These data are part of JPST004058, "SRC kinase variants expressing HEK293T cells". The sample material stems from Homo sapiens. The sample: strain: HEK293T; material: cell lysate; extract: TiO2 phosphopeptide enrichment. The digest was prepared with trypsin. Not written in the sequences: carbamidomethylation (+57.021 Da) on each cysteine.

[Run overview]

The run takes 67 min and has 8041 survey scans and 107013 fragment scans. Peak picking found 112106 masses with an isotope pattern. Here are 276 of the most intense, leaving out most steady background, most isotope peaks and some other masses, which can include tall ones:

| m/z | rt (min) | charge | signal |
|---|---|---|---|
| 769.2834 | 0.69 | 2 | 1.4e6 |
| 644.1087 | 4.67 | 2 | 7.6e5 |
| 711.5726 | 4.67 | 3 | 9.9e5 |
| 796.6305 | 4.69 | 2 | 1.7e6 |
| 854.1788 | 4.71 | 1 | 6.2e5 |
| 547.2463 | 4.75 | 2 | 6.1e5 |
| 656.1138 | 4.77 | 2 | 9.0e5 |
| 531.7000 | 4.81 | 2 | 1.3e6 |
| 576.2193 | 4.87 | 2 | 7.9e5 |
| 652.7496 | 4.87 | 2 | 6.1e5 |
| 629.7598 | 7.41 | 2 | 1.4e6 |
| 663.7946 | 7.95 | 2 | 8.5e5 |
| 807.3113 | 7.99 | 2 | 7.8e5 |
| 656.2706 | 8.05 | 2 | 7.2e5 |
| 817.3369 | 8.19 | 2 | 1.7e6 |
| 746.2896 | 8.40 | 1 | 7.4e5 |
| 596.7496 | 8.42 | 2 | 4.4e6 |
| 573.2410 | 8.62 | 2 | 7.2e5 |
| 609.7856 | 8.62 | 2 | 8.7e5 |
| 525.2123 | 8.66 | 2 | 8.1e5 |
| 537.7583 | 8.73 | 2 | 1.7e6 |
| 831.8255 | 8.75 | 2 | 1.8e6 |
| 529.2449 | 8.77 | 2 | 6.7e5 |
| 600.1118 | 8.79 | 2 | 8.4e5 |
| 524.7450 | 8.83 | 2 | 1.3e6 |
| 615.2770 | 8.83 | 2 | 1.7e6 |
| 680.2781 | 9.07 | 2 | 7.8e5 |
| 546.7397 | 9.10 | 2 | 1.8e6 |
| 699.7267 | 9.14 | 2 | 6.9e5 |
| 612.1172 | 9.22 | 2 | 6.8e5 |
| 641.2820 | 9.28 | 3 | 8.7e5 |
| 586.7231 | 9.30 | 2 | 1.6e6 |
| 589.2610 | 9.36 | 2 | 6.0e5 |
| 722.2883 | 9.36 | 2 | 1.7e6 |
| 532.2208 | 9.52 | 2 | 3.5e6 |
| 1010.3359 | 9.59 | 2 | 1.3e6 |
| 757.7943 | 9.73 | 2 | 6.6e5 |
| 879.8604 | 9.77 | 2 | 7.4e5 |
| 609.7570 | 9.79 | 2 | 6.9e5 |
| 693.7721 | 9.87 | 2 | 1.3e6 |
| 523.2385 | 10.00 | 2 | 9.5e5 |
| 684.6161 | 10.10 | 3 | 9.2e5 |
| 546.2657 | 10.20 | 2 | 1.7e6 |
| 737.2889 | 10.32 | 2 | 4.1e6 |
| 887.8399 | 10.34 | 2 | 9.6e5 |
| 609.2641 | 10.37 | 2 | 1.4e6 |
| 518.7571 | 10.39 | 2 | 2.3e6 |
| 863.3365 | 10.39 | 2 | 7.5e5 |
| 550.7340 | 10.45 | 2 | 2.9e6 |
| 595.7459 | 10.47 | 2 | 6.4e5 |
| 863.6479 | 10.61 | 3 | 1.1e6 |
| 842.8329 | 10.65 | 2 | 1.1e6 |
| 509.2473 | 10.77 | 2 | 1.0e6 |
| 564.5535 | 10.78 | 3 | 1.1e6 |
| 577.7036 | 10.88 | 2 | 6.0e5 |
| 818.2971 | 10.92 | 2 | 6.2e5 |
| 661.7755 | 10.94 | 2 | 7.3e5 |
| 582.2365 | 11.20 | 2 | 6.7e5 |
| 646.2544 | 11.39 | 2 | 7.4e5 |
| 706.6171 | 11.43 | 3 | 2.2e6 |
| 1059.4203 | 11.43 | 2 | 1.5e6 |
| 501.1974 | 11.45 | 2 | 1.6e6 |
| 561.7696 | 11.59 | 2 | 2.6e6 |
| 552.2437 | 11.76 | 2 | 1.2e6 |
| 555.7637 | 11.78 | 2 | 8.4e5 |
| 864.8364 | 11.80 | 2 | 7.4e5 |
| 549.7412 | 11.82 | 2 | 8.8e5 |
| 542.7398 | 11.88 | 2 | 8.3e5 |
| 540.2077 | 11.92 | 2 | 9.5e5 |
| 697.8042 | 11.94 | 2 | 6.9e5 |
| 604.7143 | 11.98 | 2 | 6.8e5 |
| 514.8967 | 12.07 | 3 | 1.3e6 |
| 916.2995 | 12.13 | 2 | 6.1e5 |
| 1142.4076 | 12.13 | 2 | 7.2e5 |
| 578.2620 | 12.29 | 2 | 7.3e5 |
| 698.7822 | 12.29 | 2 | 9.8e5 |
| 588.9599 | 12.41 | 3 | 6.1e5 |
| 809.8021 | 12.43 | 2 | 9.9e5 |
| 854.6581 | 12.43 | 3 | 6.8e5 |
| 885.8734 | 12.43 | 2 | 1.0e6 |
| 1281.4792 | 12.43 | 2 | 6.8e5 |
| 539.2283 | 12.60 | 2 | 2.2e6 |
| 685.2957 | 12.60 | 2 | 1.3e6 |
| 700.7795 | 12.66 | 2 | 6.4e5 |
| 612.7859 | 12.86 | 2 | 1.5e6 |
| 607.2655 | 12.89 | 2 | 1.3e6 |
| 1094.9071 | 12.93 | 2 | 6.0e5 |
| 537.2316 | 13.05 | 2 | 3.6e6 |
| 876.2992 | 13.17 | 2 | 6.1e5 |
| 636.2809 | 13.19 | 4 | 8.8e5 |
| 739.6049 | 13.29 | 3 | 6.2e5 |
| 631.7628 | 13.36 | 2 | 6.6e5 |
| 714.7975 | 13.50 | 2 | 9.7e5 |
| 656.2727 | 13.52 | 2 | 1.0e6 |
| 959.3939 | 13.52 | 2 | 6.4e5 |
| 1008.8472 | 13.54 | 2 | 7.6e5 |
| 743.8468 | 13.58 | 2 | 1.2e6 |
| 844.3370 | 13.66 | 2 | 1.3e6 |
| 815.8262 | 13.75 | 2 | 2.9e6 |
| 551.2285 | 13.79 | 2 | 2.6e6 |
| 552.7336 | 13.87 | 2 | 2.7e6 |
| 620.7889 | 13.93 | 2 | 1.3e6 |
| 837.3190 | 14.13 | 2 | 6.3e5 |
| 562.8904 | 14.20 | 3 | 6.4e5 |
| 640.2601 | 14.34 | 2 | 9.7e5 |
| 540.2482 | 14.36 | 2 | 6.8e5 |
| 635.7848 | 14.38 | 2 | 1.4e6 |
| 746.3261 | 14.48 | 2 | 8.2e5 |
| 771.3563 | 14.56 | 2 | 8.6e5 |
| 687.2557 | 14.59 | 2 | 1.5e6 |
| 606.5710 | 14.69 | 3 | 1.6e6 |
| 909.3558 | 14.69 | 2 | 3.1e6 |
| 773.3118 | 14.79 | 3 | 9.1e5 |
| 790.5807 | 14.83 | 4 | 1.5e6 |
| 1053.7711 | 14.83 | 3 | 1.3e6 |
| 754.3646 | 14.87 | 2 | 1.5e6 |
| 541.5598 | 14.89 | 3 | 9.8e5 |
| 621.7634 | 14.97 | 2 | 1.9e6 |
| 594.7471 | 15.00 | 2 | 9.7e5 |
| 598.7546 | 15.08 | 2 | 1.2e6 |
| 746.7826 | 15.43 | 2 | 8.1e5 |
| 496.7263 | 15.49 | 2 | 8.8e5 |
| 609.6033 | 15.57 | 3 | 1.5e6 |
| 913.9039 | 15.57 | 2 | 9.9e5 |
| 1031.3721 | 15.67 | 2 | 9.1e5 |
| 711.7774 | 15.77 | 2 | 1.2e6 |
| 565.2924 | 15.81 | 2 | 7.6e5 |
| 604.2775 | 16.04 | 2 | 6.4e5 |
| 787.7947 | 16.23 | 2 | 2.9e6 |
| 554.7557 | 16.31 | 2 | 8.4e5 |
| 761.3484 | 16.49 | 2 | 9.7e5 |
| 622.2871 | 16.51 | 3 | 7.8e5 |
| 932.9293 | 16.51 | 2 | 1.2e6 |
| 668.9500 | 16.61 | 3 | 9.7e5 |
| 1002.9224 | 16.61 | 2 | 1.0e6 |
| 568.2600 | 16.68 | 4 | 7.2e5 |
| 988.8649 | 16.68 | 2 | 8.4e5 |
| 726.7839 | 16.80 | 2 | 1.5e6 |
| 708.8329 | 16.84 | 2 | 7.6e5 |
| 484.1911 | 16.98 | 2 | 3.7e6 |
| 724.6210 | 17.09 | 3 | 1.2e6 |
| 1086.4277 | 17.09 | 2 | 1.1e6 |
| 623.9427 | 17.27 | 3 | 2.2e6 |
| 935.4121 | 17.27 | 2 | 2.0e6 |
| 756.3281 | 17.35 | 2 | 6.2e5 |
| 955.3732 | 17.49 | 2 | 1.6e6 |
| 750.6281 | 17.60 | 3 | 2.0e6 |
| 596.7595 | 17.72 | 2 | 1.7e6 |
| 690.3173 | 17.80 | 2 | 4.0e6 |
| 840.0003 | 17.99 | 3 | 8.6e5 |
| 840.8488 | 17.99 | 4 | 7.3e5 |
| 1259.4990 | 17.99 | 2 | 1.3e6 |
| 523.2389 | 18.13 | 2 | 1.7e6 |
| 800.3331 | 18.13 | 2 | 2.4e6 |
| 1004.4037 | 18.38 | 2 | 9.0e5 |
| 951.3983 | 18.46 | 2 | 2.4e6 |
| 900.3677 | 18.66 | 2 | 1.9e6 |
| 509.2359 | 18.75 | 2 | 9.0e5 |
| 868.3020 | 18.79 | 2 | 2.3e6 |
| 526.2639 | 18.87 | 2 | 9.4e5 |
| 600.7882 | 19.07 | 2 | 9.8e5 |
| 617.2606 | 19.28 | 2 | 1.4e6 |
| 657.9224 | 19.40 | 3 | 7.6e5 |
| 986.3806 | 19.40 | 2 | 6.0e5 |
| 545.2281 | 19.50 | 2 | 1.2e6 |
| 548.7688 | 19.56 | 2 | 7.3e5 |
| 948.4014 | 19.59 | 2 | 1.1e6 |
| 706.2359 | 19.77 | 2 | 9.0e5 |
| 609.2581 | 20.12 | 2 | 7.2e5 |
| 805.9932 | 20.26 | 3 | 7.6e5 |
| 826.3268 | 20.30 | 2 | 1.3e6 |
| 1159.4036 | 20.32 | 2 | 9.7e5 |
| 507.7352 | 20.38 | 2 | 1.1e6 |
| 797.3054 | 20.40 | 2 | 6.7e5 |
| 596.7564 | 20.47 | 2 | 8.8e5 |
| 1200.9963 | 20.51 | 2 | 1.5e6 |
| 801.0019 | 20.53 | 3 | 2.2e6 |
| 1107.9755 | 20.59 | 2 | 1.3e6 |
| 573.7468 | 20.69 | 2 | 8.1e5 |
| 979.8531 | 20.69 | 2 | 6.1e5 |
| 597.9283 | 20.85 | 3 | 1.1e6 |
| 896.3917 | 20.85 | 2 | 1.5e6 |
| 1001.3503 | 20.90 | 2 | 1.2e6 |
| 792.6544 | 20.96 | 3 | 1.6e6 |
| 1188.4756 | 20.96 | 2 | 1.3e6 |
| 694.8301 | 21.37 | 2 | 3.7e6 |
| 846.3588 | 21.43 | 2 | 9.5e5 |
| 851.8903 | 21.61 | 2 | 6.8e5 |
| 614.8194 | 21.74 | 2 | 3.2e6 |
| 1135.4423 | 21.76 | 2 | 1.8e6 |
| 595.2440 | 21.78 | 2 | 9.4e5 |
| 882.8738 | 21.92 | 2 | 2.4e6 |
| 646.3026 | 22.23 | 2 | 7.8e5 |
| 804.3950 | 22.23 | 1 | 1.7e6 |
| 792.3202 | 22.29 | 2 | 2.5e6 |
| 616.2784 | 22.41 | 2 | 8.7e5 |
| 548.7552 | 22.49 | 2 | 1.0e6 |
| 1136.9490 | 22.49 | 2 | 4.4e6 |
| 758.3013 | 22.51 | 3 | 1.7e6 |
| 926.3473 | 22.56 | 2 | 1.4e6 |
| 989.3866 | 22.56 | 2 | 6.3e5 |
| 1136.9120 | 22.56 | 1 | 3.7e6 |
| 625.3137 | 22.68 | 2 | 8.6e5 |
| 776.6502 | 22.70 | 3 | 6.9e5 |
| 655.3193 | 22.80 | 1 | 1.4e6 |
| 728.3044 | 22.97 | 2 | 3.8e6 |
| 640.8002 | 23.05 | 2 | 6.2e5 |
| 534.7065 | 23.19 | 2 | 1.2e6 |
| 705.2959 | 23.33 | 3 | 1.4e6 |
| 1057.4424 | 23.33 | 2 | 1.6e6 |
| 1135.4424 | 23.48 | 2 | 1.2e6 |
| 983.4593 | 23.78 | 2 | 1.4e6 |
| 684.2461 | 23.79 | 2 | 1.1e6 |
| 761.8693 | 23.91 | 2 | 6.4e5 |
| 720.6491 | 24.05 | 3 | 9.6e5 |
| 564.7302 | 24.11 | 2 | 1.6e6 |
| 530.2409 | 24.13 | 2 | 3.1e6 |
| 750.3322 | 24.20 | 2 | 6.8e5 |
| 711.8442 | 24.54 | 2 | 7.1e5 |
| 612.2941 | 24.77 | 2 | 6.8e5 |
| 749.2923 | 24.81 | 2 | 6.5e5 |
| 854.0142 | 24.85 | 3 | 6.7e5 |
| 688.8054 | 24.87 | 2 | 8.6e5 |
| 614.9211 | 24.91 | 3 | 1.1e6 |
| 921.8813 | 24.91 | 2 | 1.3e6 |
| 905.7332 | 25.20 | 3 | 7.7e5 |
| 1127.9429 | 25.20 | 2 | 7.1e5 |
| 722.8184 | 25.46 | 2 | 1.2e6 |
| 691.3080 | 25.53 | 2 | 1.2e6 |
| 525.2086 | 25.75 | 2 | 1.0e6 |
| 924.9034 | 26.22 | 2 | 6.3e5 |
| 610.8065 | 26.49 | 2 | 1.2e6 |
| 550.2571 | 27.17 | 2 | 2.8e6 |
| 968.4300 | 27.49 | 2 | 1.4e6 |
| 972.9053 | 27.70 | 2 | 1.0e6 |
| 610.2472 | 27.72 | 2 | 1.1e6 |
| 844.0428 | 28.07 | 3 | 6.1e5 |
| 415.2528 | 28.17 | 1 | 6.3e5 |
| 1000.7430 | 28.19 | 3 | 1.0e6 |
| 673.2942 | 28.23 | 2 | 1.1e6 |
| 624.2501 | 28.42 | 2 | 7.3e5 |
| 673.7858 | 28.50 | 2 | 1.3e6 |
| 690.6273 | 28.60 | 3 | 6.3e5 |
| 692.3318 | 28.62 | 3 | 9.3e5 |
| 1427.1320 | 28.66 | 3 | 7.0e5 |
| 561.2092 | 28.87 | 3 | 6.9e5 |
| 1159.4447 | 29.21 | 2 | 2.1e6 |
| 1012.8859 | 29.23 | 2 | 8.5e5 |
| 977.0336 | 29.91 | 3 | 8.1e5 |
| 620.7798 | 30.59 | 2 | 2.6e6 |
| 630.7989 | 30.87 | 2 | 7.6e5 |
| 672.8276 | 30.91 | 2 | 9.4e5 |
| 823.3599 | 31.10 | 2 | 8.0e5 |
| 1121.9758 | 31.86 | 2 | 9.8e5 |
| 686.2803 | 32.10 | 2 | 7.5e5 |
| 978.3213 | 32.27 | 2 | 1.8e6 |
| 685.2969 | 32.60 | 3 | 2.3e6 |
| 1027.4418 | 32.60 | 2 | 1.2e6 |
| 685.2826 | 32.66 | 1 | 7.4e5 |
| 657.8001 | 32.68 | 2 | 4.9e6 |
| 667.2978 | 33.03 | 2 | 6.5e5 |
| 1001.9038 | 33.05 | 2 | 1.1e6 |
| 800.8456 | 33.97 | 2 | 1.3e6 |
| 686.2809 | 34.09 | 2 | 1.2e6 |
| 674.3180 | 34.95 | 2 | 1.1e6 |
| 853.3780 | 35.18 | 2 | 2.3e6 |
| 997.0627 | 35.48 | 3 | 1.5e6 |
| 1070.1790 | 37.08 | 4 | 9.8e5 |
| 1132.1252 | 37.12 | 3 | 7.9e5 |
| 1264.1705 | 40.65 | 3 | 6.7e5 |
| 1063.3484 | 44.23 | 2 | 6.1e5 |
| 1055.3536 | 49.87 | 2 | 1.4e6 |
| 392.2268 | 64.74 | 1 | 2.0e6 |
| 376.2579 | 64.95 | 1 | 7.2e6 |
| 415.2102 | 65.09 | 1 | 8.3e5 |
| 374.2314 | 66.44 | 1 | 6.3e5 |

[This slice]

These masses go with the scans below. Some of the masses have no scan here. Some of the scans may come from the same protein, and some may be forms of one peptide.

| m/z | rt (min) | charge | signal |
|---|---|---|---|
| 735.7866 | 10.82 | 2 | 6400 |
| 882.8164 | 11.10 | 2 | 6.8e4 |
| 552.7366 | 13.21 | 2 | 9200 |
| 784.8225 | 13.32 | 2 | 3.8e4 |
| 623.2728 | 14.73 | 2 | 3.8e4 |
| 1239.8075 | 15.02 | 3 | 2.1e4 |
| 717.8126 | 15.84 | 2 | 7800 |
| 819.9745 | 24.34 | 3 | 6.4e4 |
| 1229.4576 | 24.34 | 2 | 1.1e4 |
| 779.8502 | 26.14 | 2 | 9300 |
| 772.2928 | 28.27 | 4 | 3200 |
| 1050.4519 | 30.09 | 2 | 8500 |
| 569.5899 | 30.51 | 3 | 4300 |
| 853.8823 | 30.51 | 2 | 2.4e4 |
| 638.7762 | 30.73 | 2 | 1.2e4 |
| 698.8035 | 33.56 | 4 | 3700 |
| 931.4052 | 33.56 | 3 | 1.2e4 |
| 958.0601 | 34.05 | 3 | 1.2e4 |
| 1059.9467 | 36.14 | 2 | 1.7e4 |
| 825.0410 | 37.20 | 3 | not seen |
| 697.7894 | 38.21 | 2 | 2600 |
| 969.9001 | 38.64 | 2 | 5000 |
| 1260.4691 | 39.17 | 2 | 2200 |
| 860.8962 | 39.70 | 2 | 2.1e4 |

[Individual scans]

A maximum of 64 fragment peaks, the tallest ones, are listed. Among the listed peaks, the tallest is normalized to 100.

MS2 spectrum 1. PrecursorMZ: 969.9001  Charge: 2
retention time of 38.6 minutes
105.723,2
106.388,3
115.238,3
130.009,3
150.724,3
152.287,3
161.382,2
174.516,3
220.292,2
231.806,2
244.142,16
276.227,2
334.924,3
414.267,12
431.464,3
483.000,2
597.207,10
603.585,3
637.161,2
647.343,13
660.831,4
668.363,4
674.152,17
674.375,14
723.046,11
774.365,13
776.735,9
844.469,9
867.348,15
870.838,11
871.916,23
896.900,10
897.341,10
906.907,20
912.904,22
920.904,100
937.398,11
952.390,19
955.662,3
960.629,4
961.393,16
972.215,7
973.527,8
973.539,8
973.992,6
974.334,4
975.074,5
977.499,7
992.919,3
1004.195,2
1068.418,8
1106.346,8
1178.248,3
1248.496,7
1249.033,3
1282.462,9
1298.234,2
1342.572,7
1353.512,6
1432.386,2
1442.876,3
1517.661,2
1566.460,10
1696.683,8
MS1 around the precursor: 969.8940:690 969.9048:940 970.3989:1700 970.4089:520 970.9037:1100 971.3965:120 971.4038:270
Assignment: RS[Phospho]SWSS[Phospho]DEGIGEVLEK
Reliability: speculative
Runners-up: RSS[Phospho]WSS[Phospho]DEGIGEVLEK - speculative; RS[Phospho]SWS[Phospho]SDEGIGEVLEK - speculative; RSS[Phospho]WS[Phospho]SDEGIGEVLEK - speculative
From: Transmembrane protein 94 (TMEM94, Q12767)
Explained peaks for the first candidate: 674.38 is y6; 844.47 is y8; 973.53 is y9; 1342.57 is y12; 597.21 is b4; 1353.51 is b12-H3PO4; 920.90 is prec-H3PO4 2+; 961.39 is prec-NH3 2+

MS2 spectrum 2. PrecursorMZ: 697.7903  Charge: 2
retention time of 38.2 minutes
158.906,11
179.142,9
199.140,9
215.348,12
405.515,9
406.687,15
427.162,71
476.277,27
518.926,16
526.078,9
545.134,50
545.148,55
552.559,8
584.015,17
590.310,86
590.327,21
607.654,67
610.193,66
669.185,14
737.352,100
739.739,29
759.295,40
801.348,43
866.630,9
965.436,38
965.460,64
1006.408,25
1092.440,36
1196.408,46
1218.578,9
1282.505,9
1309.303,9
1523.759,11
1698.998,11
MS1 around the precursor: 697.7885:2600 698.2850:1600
Assignment: Y[Phospho]WDLM[Oxidation]NLSEK
Reliability: firm
From: GTP-binding protein 4 (GTPBP4, Q9BZE4)
Explained peaks: 476.28 is y4; 590.31 is y5; 737.35 is y6; 965.46 is y8; 545.15 is b3

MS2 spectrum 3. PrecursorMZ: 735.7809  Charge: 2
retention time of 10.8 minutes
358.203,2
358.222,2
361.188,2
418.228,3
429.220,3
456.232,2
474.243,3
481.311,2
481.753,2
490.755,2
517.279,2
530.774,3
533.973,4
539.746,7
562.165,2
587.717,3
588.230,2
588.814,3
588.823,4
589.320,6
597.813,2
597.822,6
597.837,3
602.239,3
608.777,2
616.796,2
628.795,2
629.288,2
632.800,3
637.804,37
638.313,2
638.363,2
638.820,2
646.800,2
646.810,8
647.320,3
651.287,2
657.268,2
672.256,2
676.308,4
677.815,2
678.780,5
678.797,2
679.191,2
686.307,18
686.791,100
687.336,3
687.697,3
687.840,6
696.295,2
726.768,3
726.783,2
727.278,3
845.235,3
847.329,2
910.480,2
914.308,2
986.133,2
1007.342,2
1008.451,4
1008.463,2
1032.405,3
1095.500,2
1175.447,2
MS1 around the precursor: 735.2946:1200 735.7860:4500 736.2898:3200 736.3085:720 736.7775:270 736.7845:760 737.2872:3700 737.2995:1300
Assignment: S[Phospho]KS[Phospho]PAS[Phospho]VDRQR
Reliability: speculative
From: Serine/arginine-rich splicing factor 5 (SRSF5, Q13243), if the peptide is right
Explained peaks: 1008.46 is y8; 1175.45 is y9; 588.23 is y9 2+; 910.48 is y8-H3PO4; 914.31 is b8-H3PO4; 686.79 is prec-H3PO4 2+; 726.77 is prec-H2O 2+; 727.28 is prec-NH3 2+

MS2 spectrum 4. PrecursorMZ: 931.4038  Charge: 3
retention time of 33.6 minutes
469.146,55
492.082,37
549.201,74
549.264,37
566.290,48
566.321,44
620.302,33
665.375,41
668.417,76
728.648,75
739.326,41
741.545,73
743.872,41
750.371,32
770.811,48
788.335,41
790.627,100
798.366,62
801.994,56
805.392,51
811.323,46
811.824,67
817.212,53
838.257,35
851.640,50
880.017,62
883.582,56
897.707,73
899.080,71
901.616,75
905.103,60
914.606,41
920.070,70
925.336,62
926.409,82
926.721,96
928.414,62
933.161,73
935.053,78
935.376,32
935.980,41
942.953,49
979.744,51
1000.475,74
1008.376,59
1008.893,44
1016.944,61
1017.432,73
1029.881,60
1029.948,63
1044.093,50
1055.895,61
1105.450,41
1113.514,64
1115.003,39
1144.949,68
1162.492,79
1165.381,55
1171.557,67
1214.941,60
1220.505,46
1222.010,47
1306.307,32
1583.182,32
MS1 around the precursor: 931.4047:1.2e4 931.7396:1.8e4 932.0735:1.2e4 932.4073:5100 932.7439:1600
Assignment: GPSLNPVLDYDHGSRSQES[Phospho]GYYDR
Reliability: speculative
Runners-up: GPSLNPVLDYDHGSRS[Phospho]QESGYYDR - speculative; GPSLNPVLDYDHGS[Phospho]RSQESGYYDR - speculative
From: Matrin-3 (MATR3, P43243), if the peptide is right
Explained peaks for the first candidate: 549.20 is y8 2+; 811.32 is y13 2+; 1162.49 is y19 2+; 566.29 is b6; 665.38 is b7; 1171.56 is b11; 1055.90 is y17-NH3 2+; 1105.45 is y18-NH3 2+; 1113.51 is y19-H3PO4 2+; 549.26 is b6-NH3; 811.82 is y13 2+ M+1

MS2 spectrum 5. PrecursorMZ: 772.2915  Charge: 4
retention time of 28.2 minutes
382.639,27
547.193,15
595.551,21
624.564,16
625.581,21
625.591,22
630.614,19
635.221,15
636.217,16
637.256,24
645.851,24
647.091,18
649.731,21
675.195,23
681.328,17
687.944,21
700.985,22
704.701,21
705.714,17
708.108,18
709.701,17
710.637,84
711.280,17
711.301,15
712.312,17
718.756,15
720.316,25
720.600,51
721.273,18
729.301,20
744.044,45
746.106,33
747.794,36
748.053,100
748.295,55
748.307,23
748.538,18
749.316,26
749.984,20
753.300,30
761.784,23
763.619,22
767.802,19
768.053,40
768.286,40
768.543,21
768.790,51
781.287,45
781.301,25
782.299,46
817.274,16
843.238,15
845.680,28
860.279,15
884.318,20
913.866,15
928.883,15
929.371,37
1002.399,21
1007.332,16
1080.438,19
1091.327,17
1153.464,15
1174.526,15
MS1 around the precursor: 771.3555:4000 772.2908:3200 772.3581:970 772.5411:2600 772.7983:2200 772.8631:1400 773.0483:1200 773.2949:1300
Assignment: CRDDSFFGETSHNYHKFDS[Phospho]EY[Phospho]ER
Reliability: tentative
Runners-up: CRDDSFFGETSHNY[Phospho]HKFDSEY[Phospho]ER - speculative; CRDDSFFGETS[Phospho]HNYHKFDSEY[Phospho]ER - speculative; CRDDSFFGET[Phospho]SHNYHKFDSEY[Phospho]ER - speculative
From: Matrin-3 (MATR3, P43243), if the peptide is right
Explained peaks for the first candidate: 843.24 is y5; 595.55 is y12 3+; 624.56 is y13 3+; 547.19 is b4; 781.29 is b6; 860.28 is y6-H3PO4; 1007.33 is y7-H3PO4; 884.32 is y12-NH3 2+; 1002.40 is y15-H3PO4 2+; 382.64 is b6-NH3 2+; 711.28 is b12-H2O 2+; 768.79 is b13-NH3 2+; 753.30 is a6; 747.79 is prec-H3PO4 4+; 767.80 is prec-H2O 4+; 768.05 is prec-H2O 4+ M+1

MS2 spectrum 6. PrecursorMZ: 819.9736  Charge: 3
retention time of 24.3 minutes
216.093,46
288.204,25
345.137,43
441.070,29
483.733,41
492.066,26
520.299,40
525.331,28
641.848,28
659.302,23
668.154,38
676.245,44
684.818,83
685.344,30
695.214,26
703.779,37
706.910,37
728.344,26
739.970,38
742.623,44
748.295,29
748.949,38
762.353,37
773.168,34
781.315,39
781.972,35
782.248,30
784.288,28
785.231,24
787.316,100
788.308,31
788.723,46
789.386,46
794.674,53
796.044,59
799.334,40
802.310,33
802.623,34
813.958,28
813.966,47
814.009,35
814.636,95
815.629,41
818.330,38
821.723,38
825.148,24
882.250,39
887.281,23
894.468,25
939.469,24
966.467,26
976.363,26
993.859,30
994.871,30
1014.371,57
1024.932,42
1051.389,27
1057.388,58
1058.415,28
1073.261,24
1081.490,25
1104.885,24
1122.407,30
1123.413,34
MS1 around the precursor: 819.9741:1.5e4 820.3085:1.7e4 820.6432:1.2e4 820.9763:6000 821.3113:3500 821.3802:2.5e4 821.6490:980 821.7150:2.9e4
Assignment: SQESGY[Phospho]Y[Phospho]DRMDYEDDRLR
Reliability: good
From: Matrin-3 (MATR3, P43243)
Explained peaks: 288.20 is y2; 966.47 is y7; 483.73 is y7 2+; 1081.49 is y8; 684.82 is y10 2+; 1057.39 is y15 2+; 345.14 is b3; 976.36 is y13-H2O 2+; 1073.26 is b8-NH3; 787.32 is prec-H3PO4 3+; 813.97 is prec-H2O 3+

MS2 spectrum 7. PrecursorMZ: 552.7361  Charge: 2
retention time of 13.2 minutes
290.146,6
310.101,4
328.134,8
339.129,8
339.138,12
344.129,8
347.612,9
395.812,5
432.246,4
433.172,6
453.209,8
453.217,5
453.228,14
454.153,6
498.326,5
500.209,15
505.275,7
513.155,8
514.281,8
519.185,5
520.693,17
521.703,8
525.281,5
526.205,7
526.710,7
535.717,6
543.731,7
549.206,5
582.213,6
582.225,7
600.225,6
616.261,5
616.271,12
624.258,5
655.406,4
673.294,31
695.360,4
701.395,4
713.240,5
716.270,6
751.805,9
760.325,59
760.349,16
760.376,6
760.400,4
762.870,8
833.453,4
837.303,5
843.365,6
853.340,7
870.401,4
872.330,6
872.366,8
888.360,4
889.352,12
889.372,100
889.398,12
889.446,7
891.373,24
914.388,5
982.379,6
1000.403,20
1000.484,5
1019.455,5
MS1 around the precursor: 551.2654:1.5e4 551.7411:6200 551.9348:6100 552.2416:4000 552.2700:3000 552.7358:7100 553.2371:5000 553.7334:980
Assignment: SQESGYYDR
Reliability: firm
From: Matrin-3 (MATR3, P43243)
Explained peaks: 290.15 is y2; 453.21 is y3; 616.27 is y4; 673.29 is y5; 760.33 is y6; 889.37 is y7; 1000.40 is y8-NH3; 500.21 is y8-H2O 2+; 543.73 is prec-H2O 2+

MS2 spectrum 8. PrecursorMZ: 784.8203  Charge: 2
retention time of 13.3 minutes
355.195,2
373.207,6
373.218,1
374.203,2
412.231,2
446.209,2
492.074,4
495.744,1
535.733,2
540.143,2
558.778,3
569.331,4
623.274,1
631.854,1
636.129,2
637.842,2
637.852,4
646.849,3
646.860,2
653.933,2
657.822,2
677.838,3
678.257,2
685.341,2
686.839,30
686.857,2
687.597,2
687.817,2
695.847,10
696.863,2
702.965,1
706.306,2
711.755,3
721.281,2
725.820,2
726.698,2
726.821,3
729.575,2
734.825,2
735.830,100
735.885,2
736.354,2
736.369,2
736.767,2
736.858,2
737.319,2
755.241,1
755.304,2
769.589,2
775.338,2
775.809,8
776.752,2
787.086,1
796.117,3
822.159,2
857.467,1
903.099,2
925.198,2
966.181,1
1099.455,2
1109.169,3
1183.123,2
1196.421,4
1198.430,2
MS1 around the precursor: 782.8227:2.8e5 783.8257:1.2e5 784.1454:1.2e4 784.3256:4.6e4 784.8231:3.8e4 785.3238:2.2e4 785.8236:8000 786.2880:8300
Assignment: no confident match

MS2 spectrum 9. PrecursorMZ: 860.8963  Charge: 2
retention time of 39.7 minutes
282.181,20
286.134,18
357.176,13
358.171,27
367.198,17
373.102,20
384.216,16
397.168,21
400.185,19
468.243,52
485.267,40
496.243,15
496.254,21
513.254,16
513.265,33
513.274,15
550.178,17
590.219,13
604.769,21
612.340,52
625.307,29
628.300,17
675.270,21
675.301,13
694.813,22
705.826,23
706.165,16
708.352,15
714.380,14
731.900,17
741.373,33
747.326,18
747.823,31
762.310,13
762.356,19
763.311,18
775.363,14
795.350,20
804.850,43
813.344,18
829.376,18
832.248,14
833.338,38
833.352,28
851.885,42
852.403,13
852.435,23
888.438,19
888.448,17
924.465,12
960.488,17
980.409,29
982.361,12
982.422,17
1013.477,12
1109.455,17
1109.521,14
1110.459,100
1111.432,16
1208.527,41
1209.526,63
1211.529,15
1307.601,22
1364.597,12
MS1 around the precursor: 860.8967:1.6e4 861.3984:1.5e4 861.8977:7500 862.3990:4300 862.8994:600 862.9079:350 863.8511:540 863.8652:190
Assignment: LNEGVVEFASY[Phospho]GDLK
Reliability: firm
From: Serine/arginine-rich splicing factor 5 (SRSF5, Q13243)
Explained peaks: 675.27 is y5; 762.31 is y6; 833.34 is y7; 980.41 is y8; 1109.46 is y9; 1208.53 is y10; 604.77 is y10 2+; 1307.60 is y11; 1364.60 is y12; 747.33 is y13 2+; 357.18 is b3; 513.27 is b5; 612.34 is b6; 741.37 is b7; 888.45 is b8; 795.35 is y14-H2O 2+; 397.17 is b4-NH3; 496.24 is b5-NH3; 485.27 is a5; 851.89 is prec-H2O 2+; 400.19 is int. NEGV; 747.82 is y13 2+ M+1

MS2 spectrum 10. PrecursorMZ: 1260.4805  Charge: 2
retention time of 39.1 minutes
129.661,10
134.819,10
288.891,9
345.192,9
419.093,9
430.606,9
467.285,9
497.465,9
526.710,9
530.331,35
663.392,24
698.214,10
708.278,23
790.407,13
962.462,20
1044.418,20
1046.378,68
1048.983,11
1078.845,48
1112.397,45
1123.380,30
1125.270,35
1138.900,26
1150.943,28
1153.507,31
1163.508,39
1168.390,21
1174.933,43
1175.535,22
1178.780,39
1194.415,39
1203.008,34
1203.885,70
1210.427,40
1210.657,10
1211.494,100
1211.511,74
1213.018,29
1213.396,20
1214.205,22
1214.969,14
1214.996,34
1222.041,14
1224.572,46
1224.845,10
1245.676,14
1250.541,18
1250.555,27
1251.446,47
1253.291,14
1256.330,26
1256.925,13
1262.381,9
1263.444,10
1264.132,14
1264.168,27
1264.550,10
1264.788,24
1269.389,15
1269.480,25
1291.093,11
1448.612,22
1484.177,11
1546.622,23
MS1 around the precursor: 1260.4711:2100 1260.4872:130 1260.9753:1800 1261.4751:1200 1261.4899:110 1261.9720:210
Assignment: TAAGEYDS[Phospho]VS[Phospho]ESEDEEMLEIR
Reliability: tentative
Runners-up: T[Phospho]AAGEYDSVS[Phospho]ESEDEEMLEIR - speculative; TAAGEY[Phospho]DSVS[Phospho]ESEDEEMLEIR - speculative
From: GTP-binding protein 4 (GTPBP4, Q9BZE4), if the peptide is right
Explained peaks for the first candidate: 530.33 is y4; 790.41 is y6; 1163.51 is y9; 1250.56 is y10; 1546.62 is y12; 1138.90 is y18 2+; 708.28 is b7; 1448.61 is y12-H3PO4; 1211.49 is prec-H3PO4 2+; 1251.45 is prec-H2O 2+

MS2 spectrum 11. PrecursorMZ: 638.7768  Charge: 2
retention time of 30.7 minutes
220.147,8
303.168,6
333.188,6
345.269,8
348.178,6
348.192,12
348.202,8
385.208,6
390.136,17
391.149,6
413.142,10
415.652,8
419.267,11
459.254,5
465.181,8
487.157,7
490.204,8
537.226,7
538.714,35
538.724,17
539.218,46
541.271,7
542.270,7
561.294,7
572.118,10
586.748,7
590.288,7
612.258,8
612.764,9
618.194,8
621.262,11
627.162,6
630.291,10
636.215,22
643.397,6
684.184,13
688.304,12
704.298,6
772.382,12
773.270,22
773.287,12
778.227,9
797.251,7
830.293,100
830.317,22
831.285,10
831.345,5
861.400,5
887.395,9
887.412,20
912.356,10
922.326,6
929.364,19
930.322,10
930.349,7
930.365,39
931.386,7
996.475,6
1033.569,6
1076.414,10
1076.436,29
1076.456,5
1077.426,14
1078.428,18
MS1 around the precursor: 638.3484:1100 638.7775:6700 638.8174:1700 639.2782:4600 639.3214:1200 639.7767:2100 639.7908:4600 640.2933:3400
Assignment: SLFVGHMDY[Phospho]K
Reliability: firm
From: GTP-binding protein 4 (GTPBP4, Q9BZE4)
Explained peaks: 390.14 is y2; 636.22 is y4; 773.27 is y5; 830.29 is y6; 415.65 is y6 2+; 929.36 is y7; 465.18 is y7 2+; 1076.44 is y8; 538.71 is y8 2+; 348.19 is b3; 772.38 is b7; 887.41 is b8; 487.16 is y3-H2O; 618.19 is y4-H2O; 586.75 is y9-NH3 2+; 627.16 is int. HMDY[Phospho]; 539.22 is y8 2+ M+1

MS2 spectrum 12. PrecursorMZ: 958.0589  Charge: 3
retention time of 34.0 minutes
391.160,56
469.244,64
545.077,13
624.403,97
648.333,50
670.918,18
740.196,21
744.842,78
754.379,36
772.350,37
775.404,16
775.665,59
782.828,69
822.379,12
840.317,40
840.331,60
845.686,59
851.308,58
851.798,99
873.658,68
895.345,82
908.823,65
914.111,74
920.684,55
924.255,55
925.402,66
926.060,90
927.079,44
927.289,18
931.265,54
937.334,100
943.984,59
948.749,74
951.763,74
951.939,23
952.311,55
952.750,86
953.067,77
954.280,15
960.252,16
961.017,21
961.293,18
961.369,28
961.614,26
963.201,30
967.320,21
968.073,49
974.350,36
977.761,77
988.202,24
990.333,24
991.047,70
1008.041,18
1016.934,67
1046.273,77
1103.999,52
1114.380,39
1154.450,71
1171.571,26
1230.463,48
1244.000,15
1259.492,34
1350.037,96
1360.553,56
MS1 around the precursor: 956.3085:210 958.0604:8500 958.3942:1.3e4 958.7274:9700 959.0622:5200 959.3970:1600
Assignment: GPSLNPVLDYDHGSRSQESGY[Phospho]Y[Phospho]DR
Reliability: speculative
Runners-up: GPSLNPVLDYDHGSRSQES[Phospho]GY[Phospho]YDR - speculative; GPSLNPVLDYDHGSRSQES[Phospho]GYY[Phospho]DR - speculative
From: Matrin-3 (MATR3, P43243), if the peptide is right
Explained peaks for the first candidate: 851.31 is y13 2+; 908.82 is y14 2+; 1259.49 is y20 2+; 469.24 is b5; 1171.57 is b11; 648.33 is b7-NH3; 925.40 is prec-H3PO4 3+

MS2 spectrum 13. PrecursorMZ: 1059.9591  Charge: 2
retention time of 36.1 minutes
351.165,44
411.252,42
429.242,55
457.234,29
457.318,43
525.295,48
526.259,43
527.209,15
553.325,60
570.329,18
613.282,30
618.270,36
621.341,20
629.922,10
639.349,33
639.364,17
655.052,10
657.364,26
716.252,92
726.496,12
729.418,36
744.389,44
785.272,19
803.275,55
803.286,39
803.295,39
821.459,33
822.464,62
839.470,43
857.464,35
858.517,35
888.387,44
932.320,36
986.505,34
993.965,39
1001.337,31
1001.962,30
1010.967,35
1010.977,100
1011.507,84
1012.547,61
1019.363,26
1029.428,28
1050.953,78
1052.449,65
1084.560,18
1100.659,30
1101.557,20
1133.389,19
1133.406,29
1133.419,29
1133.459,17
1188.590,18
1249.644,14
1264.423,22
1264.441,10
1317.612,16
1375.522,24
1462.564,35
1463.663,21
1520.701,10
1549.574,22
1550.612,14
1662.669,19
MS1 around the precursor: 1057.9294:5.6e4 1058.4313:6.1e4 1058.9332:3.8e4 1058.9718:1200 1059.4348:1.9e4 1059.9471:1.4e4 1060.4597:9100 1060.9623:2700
Assignment: ASQGLLSSIENSESDSS[Phospho]EAK
Reliability: fair
Runners-up: ASQGLLSSIENSESDS[Phospho]SEAK - speculative
From: Telomere-associated protein RIF1 (RIF1, Q5UIP0)
Explained peaks for the first candidate: 716.25 is y6; 803.29 is y7; 932.32 is y8; 1019.36 is y9; 1133.41 is y10; 1375.52 is y12; 1462.56 is y13; 1549.57 is y14; 1662.67 is y15; 888.39 is y16 2+; 457.23 is b5; 570.33 is b6; 657.36 is b7; 744.39 is b8; 857.46 is b9; 986.51 is b10; 618.27 is y6-H3PO4; 785.27 is y7-H2O; 1001.34 is y9-H2O; 639.35 is b7-H2O; 839.47 is b9-H2O; 1010.97 is prec-H3PO4 2+; 1050.95 is prec-H2O 2+

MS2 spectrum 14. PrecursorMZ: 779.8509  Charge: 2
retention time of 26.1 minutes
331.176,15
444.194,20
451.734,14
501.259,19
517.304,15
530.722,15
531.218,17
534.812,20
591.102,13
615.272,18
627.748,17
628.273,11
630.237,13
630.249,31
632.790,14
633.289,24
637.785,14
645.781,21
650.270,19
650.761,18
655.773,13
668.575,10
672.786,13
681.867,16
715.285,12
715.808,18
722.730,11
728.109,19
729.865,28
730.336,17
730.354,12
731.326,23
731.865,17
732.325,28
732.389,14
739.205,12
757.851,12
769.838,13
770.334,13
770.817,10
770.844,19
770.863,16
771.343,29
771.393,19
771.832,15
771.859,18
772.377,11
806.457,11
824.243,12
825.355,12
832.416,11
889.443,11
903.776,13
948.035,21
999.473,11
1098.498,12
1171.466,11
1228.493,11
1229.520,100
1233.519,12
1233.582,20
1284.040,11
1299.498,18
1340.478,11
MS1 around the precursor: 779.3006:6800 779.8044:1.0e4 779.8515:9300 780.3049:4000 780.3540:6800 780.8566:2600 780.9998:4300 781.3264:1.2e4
Assignment: KSNPY[Phospho]GEWQEIK
Reliability: firm
From: WW domain-binding protein 4 (WBP4, O75554)
Explained peaks: 517.30 is y4; 832.42 is y6; 889.44 is y7; 1229.52 is y9; 615.27 is y9 2+; 715.81 is y11 2+; 1299.50 is b10; 770.84 is prec-H2O 2+; 771.34 is prec-NH3 2+

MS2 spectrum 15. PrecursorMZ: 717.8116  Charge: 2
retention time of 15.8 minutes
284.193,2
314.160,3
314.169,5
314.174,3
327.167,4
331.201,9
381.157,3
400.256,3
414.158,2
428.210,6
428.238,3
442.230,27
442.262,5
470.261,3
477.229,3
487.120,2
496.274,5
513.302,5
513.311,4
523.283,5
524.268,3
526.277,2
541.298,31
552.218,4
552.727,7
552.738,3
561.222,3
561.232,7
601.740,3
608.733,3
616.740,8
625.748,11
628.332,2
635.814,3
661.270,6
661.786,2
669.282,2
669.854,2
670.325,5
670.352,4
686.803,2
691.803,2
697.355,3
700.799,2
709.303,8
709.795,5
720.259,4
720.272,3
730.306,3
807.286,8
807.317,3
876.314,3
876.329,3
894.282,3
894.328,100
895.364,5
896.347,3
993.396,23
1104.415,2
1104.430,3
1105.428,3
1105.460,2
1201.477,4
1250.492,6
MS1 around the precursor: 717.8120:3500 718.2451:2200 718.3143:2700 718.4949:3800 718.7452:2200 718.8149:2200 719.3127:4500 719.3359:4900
Assignment: LAEQVSSY[Phospho]NESK
Reliability: firm
From: GPALPP motifs-containing protein 1 (GPALPP1, Q8IXQ4)
Explained peaks: 477.23 is y4; 720.26 is y5; 807.29 is y6; 894.33 is y7; 993.40 is y8; 561.23 is y9 2+; 1250.49 is y10; 625.75 is y10 2+; 661.27 is y11 2+; 314.17 is b3; 442.23 is b4; 541.30 is b5; 628.33 is b6; 1201.48 is b10; 876.31 is y7-H2O; 1104.43 is y9-NH3; 552.22 is y9-H2O 2+; 552.73 is y9-NH3 2+; 616.74 is y10-H2O 2+; 523.28 is b5-H2O; 524.27 is b5-NH3; 697.36 is b7-H2O; 513.30 is a5; 709.30 is prec-NH3 2+; 487.12 is int. Y[Phospho]NE; 1105.43 is y9-NH3 M+1

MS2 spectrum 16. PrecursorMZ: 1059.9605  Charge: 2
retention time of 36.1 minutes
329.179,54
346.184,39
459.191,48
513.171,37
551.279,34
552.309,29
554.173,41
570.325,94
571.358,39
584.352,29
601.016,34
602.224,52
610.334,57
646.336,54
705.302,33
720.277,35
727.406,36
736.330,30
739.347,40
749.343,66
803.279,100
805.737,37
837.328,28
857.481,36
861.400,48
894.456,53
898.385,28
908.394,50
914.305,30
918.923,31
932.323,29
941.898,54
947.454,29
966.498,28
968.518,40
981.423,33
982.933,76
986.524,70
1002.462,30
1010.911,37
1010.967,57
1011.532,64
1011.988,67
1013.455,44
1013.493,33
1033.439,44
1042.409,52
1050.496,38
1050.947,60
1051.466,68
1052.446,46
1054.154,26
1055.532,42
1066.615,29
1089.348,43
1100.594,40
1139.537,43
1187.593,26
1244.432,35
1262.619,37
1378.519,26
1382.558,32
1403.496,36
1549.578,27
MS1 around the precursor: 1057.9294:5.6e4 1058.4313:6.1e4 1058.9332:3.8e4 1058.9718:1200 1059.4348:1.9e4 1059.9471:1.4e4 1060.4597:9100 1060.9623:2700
Assignment: ASQGLLSSIENSESDSS[Phospho]EAK
Reliability: tentative
Runners-up: ASQGLLSSIENSESDS[Phospho]SEAK - tentative; ASQGLLSSIENSES[Phospho]DSSEAK - speculative
From: Telomere-associated protein RIF1 (RIF1, Q5UIP0)
Explained peaks for the first candidate: 803.28 is y7; 932.32 is y8; 1549.58 is y14; 570.33 is b6; 857.48 is b9; 986.52 is b10; 1187.59 is b12; 329.18 is y3-H2O; 705.30 is y7-H3PO4; 914.31 is y8-H2O; 1244.43 is y11-H2O; 908.39 is y17-NH3 2+; 552.31 is b6-H2O; 968.52 is b10-H2O; 1010.97 is prec-H3PO4 2+; 1050.95 is prec-H2O 2+

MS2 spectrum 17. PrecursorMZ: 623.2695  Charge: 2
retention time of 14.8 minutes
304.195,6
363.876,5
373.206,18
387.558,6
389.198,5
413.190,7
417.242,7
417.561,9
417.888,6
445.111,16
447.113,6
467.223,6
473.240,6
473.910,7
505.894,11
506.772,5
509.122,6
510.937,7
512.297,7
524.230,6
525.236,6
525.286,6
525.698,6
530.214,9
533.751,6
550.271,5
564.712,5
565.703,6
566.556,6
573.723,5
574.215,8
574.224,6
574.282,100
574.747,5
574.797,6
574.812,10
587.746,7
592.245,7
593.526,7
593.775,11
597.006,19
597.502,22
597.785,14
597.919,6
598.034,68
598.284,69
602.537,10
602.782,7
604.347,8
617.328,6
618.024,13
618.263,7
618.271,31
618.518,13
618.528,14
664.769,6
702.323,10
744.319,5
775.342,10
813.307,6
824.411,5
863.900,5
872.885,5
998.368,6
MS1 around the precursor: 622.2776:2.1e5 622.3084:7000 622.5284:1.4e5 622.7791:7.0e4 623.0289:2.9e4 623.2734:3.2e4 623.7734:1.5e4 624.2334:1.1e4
Assignment: S[Phospho]VSRS[Phospho]PVPEK
Reliability: speculative
Runners-up: SVS[Phospho]RS[Phospho]PVPEK - speculative; S[Phospho]VS[Phospho]RSPVPEK - speculative
From: Serine/arginine-rich splicing factor 5 (SRSF5, Q13243), if the peptide is right
Explained peaks for the first candidate: 373.21 is y3; 775.34 is b7-H3PO4; 574.28 is prec-H3PO4 2+

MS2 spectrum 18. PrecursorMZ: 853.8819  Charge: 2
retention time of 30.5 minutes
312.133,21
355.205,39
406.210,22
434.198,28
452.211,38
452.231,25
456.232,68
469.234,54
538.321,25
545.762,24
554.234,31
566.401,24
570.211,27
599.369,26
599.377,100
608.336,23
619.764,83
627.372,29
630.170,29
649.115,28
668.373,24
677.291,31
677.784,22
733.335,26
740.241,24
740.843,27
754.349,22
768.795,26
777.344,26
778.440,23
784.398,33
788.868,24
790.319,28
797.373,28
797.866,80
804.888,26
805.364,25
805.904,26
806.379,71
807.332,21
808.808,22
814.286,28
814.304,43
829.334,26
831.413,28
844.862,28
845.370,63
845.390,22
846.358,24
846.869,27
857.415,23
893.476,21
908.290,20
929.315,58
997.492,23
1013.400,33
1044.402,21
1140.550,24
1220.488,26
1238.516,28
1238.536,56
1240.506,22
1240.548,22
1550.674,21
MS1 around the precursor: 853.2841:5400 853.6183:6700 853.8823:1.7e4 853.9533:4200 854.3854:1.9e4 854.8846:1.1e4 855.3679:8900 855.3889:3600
Assignment: GPSLNPVLDY[Phospho]DHGSR
Reliability: good
From: Matrin-3 (MATR3, P43243)
Explained peaks: 456.23 is y4; 814.29 is y6; 929.32 is y7; 1238.52 is y10; 619.76 is y10 2+; 733.34 is y12 2+; 469.23 is b5; 778.44 is b8; 893.48 is b9; 554.23 is y5-NH3; 1220.49 is y10-H2O; 452.21 is b5-NH3; 804.89 is prec-H3PO4 2+; 844.86 is prec-H2O 2+; 845.37 is prec-NH3 2+; 608.34 is int. PSLNPV

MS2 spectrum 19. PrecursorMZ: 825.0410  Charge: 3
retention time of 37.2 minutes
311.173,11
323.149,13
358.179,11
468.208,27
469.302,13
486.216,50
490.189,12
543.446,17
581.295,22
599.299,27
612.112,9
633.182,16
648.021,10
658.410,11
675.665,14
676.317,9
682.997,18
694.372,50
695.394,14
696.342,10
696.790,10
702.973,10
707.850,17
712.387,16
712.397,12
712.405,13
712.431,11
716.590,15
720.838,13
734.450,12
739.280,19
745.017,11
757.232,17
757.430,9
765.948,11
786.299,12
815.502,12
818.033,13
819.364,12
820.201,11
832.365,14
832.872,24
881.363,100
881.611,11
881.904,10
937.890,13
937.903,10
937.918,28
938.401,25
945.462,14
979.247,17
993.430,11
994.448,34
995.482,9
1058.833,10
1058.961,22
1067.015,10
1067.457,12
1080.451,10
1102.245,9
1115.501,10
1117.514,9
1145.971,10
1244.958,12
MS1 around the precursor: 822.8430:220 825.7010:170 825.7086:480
Assignment: ENIEIIPSEGSSHWAEGS[Phospho]PPEK
Reliability: good
From: Ataxin-7-like protein 2 (ATXN7L2, Q5T6C5)
Explained peaks: 1080.45 is y9; 881.36 is y16 2+; 937.90 is y17 2+; 994.45 is y18 2+; 1058.96 is y19 2+; 1115.50 is y20 2+; 486.22 is b4; 599.30 is b5; 712.39 is b6; 832.37 is y16-H3PO4 2+; 945.46 is y18-H3PO4 2+; 468.21 is b4-H2O; 581.30 is b5-H2O; 694.37 is b6-H2O; 881.90 is b16-NH3 2+; 993.43 is b18-H2O 2+; 819.36 is prec-NH3 3+; 469.30 is int. IEII; 832.87 is y16-H3PO4 2+ M+1

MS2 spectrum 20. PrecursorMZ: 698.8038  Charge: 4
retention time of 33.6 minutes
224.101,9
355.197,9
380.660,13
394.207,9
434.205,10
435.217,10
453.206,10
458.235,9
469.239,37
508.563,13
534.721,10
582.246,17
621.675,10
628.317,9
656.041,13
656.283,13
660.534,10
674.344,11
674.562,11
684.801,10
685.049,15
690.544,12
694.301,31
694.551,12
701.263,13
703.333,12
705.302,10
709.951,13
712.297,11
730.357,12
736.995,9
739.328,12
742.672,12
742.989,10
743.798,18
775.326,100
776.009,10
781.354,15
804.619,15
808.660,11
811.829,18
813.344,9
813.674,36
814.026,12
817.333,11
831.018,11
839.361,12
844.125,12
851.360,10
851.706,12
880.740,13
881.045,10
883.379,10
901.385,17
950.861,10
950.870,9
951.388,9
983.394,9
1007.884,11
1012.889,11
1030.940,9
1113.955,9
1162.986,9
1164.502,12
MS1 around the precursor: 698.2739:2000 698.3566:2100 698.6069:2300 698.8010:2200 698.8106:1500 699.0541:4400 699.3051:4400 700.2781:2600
Assignment: GPSLNPVLDY[Phospho]DHGSRSQESGYYDR
Reliability: speculative
Runners-up: GPSLNPVLDYDHGSRSQESGY[Phospho]YDR - speculative; GPSLNPVLDYDHGSRSQES[Phospho]GYYDR - speculative
From: Matrin-3 (MATR3, P43243), if the peptide is right
Explained peaks for the first candidate: 453.21 is y3; 380.66 is y6 2+; 1007.88 is y16 2+; 709.95 is y17 3+; 1113.96 is y18 2+; 775.33 is y19 3+; 813.34 is y20 3+; 355.20 is b4; 469.24 is b5; 224.10 is b3-H2O; 694.30 is prec-H2O 4+; 694.55 is prec-NH3 4+

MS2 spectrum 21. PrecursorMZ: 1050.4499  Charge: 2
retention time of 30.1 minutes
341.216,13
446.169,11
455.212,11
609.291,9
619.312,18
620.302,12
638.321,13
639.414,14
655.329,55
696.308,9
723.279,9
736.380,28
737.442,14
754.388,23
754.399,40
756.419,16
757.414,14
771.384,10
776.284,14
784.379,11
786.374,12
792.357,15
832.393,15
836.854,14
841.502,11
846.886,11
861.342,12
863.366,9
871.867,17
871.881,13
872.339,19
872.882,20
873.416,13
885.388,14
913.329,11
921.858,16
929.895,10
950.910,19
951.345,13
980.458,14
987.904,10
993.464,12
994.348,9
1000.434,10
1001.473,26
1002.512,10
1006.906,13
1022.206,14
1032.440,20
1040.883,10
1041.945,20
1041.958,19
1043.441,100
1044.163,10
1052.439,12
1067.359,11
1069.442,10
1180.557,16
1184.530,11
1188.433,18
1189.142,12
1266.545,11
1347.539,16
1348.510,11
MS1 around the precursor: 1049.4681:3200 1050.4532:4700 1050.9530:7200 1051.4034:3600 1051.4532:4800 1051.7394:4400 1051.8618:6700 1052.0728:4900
Assignment: ELDPSLVSANDS[Phospho]PSGM[Oxidation]QTR
Reliability: fair
Runners-up: ELDPSLVSANDSPS[Phospho]GM[Oxidation]QTR - speculative
From: Telomere-associated protein RIF1 (RIF1, Q5UIP0)
Explained peaks for the first candidate: 792.36 is y7; 1188.43 is y10; 723.28 is y13 2+; 871.88 is y16 2+; 455.21 is b4; 655.33 is b6; 754.40 is b7; 863.37 is y16-NH3 2+; 736.38 is b7-H2O; 1001.47 is prec-H3PO4 2+; 1041.95 is prec-NH3 2+

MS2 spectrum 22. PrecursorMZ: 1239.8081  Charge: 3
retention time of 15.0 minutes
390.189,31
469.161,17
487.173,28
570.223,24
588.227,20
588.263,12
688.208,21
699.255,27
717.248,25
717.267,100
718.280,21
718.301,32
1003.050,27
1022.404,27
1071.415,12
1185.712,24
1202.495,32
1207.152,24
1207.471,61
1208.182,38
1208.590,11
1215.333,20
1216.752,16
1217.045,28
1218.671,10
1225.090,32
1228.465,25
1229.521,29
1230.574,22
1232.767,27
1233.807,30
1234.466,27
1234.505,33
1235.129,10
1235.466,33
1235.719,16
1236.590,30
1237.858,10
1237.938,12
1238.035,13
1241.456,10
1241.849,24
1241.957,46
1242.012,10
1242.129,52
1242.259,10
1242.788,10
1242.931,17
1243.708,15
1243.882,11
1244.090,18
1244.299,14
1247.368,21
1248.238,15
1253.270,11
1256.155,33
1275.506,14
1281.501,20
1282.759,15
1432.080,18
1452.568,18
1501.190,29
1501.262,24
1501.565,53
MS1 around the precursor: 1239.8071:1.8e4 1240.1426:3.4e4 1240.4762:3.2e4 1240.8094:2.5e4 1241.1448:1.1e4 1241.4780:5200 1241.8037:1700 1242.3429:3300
Assignment: NEENTEPGAESSENADDPNKDTSENADGQS[Phospho]DENK
Reliability: speculative
Runners-up: NEENTEPGAESSENADDPNKDTS[Phospho]ENADGQSDENK - speculative
From: Matrin-3 (MATR3, P43243), if the peptide is right
Explained peaks for the first candidate: 1022.40 is y18 2+; 1452.57 is y27 2+; 487.17 is b4; 588.23 is b5; 717.27 is b6; 1071.42 is b10; 1275.51 is y12-H3PO4; 469.16 is b4-H2O; 570.22 is b5-H2O; 699.26 is b6-H2O; 1228.47 is b12-NH3; 1207.47 is b23-H2O 2+; 1207.15 is prec-H3PO4 3+; 1233.81 is prec-H2O 3+

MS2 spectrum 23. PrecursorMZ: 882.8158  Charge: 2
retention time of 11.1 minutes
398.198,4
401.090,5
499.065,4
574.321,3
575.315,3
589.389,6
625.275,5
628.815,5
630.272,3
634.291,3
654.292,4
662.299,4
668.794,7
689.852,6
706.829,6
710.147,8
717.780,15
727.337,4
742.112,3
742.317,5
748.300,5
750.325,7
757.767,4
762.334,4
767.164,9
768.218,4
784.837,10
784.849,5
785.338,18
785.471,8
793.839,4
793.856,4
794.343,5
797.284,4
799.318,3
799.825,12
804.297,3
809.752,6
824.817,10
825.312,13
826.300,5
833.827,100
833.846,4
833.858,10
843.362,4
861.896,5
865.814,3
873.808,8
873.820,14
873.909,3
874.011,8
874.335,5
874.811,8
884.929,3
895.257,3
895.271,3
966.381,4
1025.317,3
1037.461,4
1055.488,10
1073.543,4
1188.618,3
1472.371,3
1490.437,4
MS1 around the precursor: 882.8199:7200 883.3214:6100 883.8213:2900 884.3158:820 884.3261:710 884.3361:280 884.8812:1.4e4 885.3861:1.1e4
Assignment: S[Phospho]YS[Phospho]PDGKES[Phospho]PSDKK
Reliability: fair
Runners-up: S[Phospho]YS[Phospho]PDGKESPS[Phospho]DKK - speculative; S[Phospho]Y[Phospho]SPDGKES[Phospho]PSDKK - speculative
From: Matrin-3 (MATR3, P43243)
Explained peaks for the first candidate: 574.32 is y5; 1055.49 is y9; 634.29 is y11 2+; 717.78 is y12 2+; 799.32 is y13 2+; 710.15 is b5; 767.16 is b6; 895.26 is b7; 1490.44 is b12; 809.75 is b13 2+; 1037.46 is y9-H2O; 625.28 is y11-H2O 2+; 668.79 is y12-H3PO4 2+; 750.33 is y13-H3PO4 2+; 797.28 is b7-H3PO4; 833.83 is prec-H3PO4 2+; 873.81 is prec-H2O 2+

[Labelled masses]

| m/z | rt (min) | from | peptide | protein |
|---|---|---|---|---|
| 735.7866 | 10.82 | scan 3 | S[Phospho]KS[Phospho]PAS[Phospho]VDRQR (only a guess) | SRSF5, if the peptide is right |
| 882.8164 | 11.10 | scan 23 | S[Phospho]YS[Phospho]PDGKES[Phospho]PSDKK (site uncertain) | MATR3 |
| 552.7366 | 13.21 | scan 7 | SQESGYYDR | MATR3 |
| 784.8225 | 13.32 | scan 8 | unlabelled | - |
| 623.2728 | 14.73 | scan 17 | S[Phospho]VSRS[Phospho]PVPEK (only a guess) | SRSF5, if the peptide is right |
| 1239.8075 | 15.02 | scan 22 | NEENTEPGAESSENADDPNKDTSENADGQS[Phospho]DENK (only a guess) | MATR3, if the peptide is right |
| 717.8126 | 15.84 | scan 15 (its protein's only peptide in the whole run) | LAEQVSSY[Phospho]NESK | GPALPP1 (rests on one peptide) |
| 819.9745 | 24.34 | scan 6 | SQESGY[Phospho]Y[Phospho]DRMDYEDDRLR | MATR3 |
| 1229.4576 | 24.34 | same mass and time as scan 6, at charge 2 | SQESGY[Phospho]Y[Phospho]DRMDYEDDRLR | MATR3 |
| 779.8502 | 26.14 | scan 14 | KSNPY[Phospho]GEWQEIK | WBP4 |
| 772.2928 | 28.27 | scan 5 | CRDDSFFGETSHNYHKFDS[Phospho]EY[Phospho]ER (only a guess) | MATR3, if the peptide is right |
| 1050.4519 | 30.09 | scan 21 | ELDPSLVSANDS[Phospho]PSGM[Oxidation]QTR (site uncertain) | RIF1 |
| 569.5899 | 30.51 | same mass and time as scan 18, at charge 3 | GPSLNPVLDY[Phospho]DHGSR | MATR3 |
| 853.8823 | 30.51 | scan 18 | GPSLNPVLDY[Phospho]DHGSR | MATR3 |
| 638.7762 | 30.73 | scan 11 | SLFVGHMDY[Phospho]K | GTPBP4 |
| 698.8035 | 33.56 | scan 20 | GPSLNPVLDY[Phospho]DHGSRSQESGYYDR (only a guess) | MATR3, if the peptide is right |
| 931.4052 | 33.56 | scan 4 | GPSLNPVLDYDHGSRSQES[Phospho]GYYDR (only a guess) | MATR3, if the peptide is right |
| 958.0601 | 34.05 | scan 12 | GPSLNPVLDYDHGSRSQESGY[Phospho]Y[Phospho]DR (only a guess) | MATR3, if the peptide is right |
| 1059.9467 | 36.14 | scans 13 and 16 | ASQGLLSSIENSESDSS[Phospho]EAK (site uncertain) | RIF1 |
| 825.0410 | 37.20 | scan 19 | ENIEIIPSEGSSHWAEGS[Phospho]PPEK | ATXN7L2 |
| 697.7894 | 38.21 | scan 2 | Y[Phospho]WDLM[Oxidation]NLSEK | GTPBP4 |
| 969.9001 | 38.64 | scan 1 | RS[Phospho]SWSS[Phospho]DEGIGEVLEK (site uncertain) | TMEM94 |
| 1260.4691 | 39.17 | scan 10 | TAAGEYDS[Phospho]VS[Phospho]ESEDEEMLEIR (uncertain) | GTPBP4, if the peptide is right |
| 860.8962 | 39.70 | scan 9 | LNEGVVEFASY[Phospho]GDLK | SRSF5 |

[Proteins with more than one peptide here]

- Scans 2 and 11: 2 peptides of GTP-binding protein 4 (GTPBP4, Q9BZE4). These scans cover residues 204-213 and 416-425 of its 634 residues. Scan 10 may belong here too.
- Scans 6, 7, 18 and 23: 4 peptides of Matrin-3 (MATR3, P43243). These scans cover residues 193-225 and 596-609 of its 847 residues. Scans 4, 5, 12, 20 and 22 may belong here too.
- Scans 13, 16 and 21: 2 peptides of Telomere-associated protein RIF1 (RIF1, Q5UIP0). These scans cover residues 1541-1560 and 2150-2168 of its 2472 residues.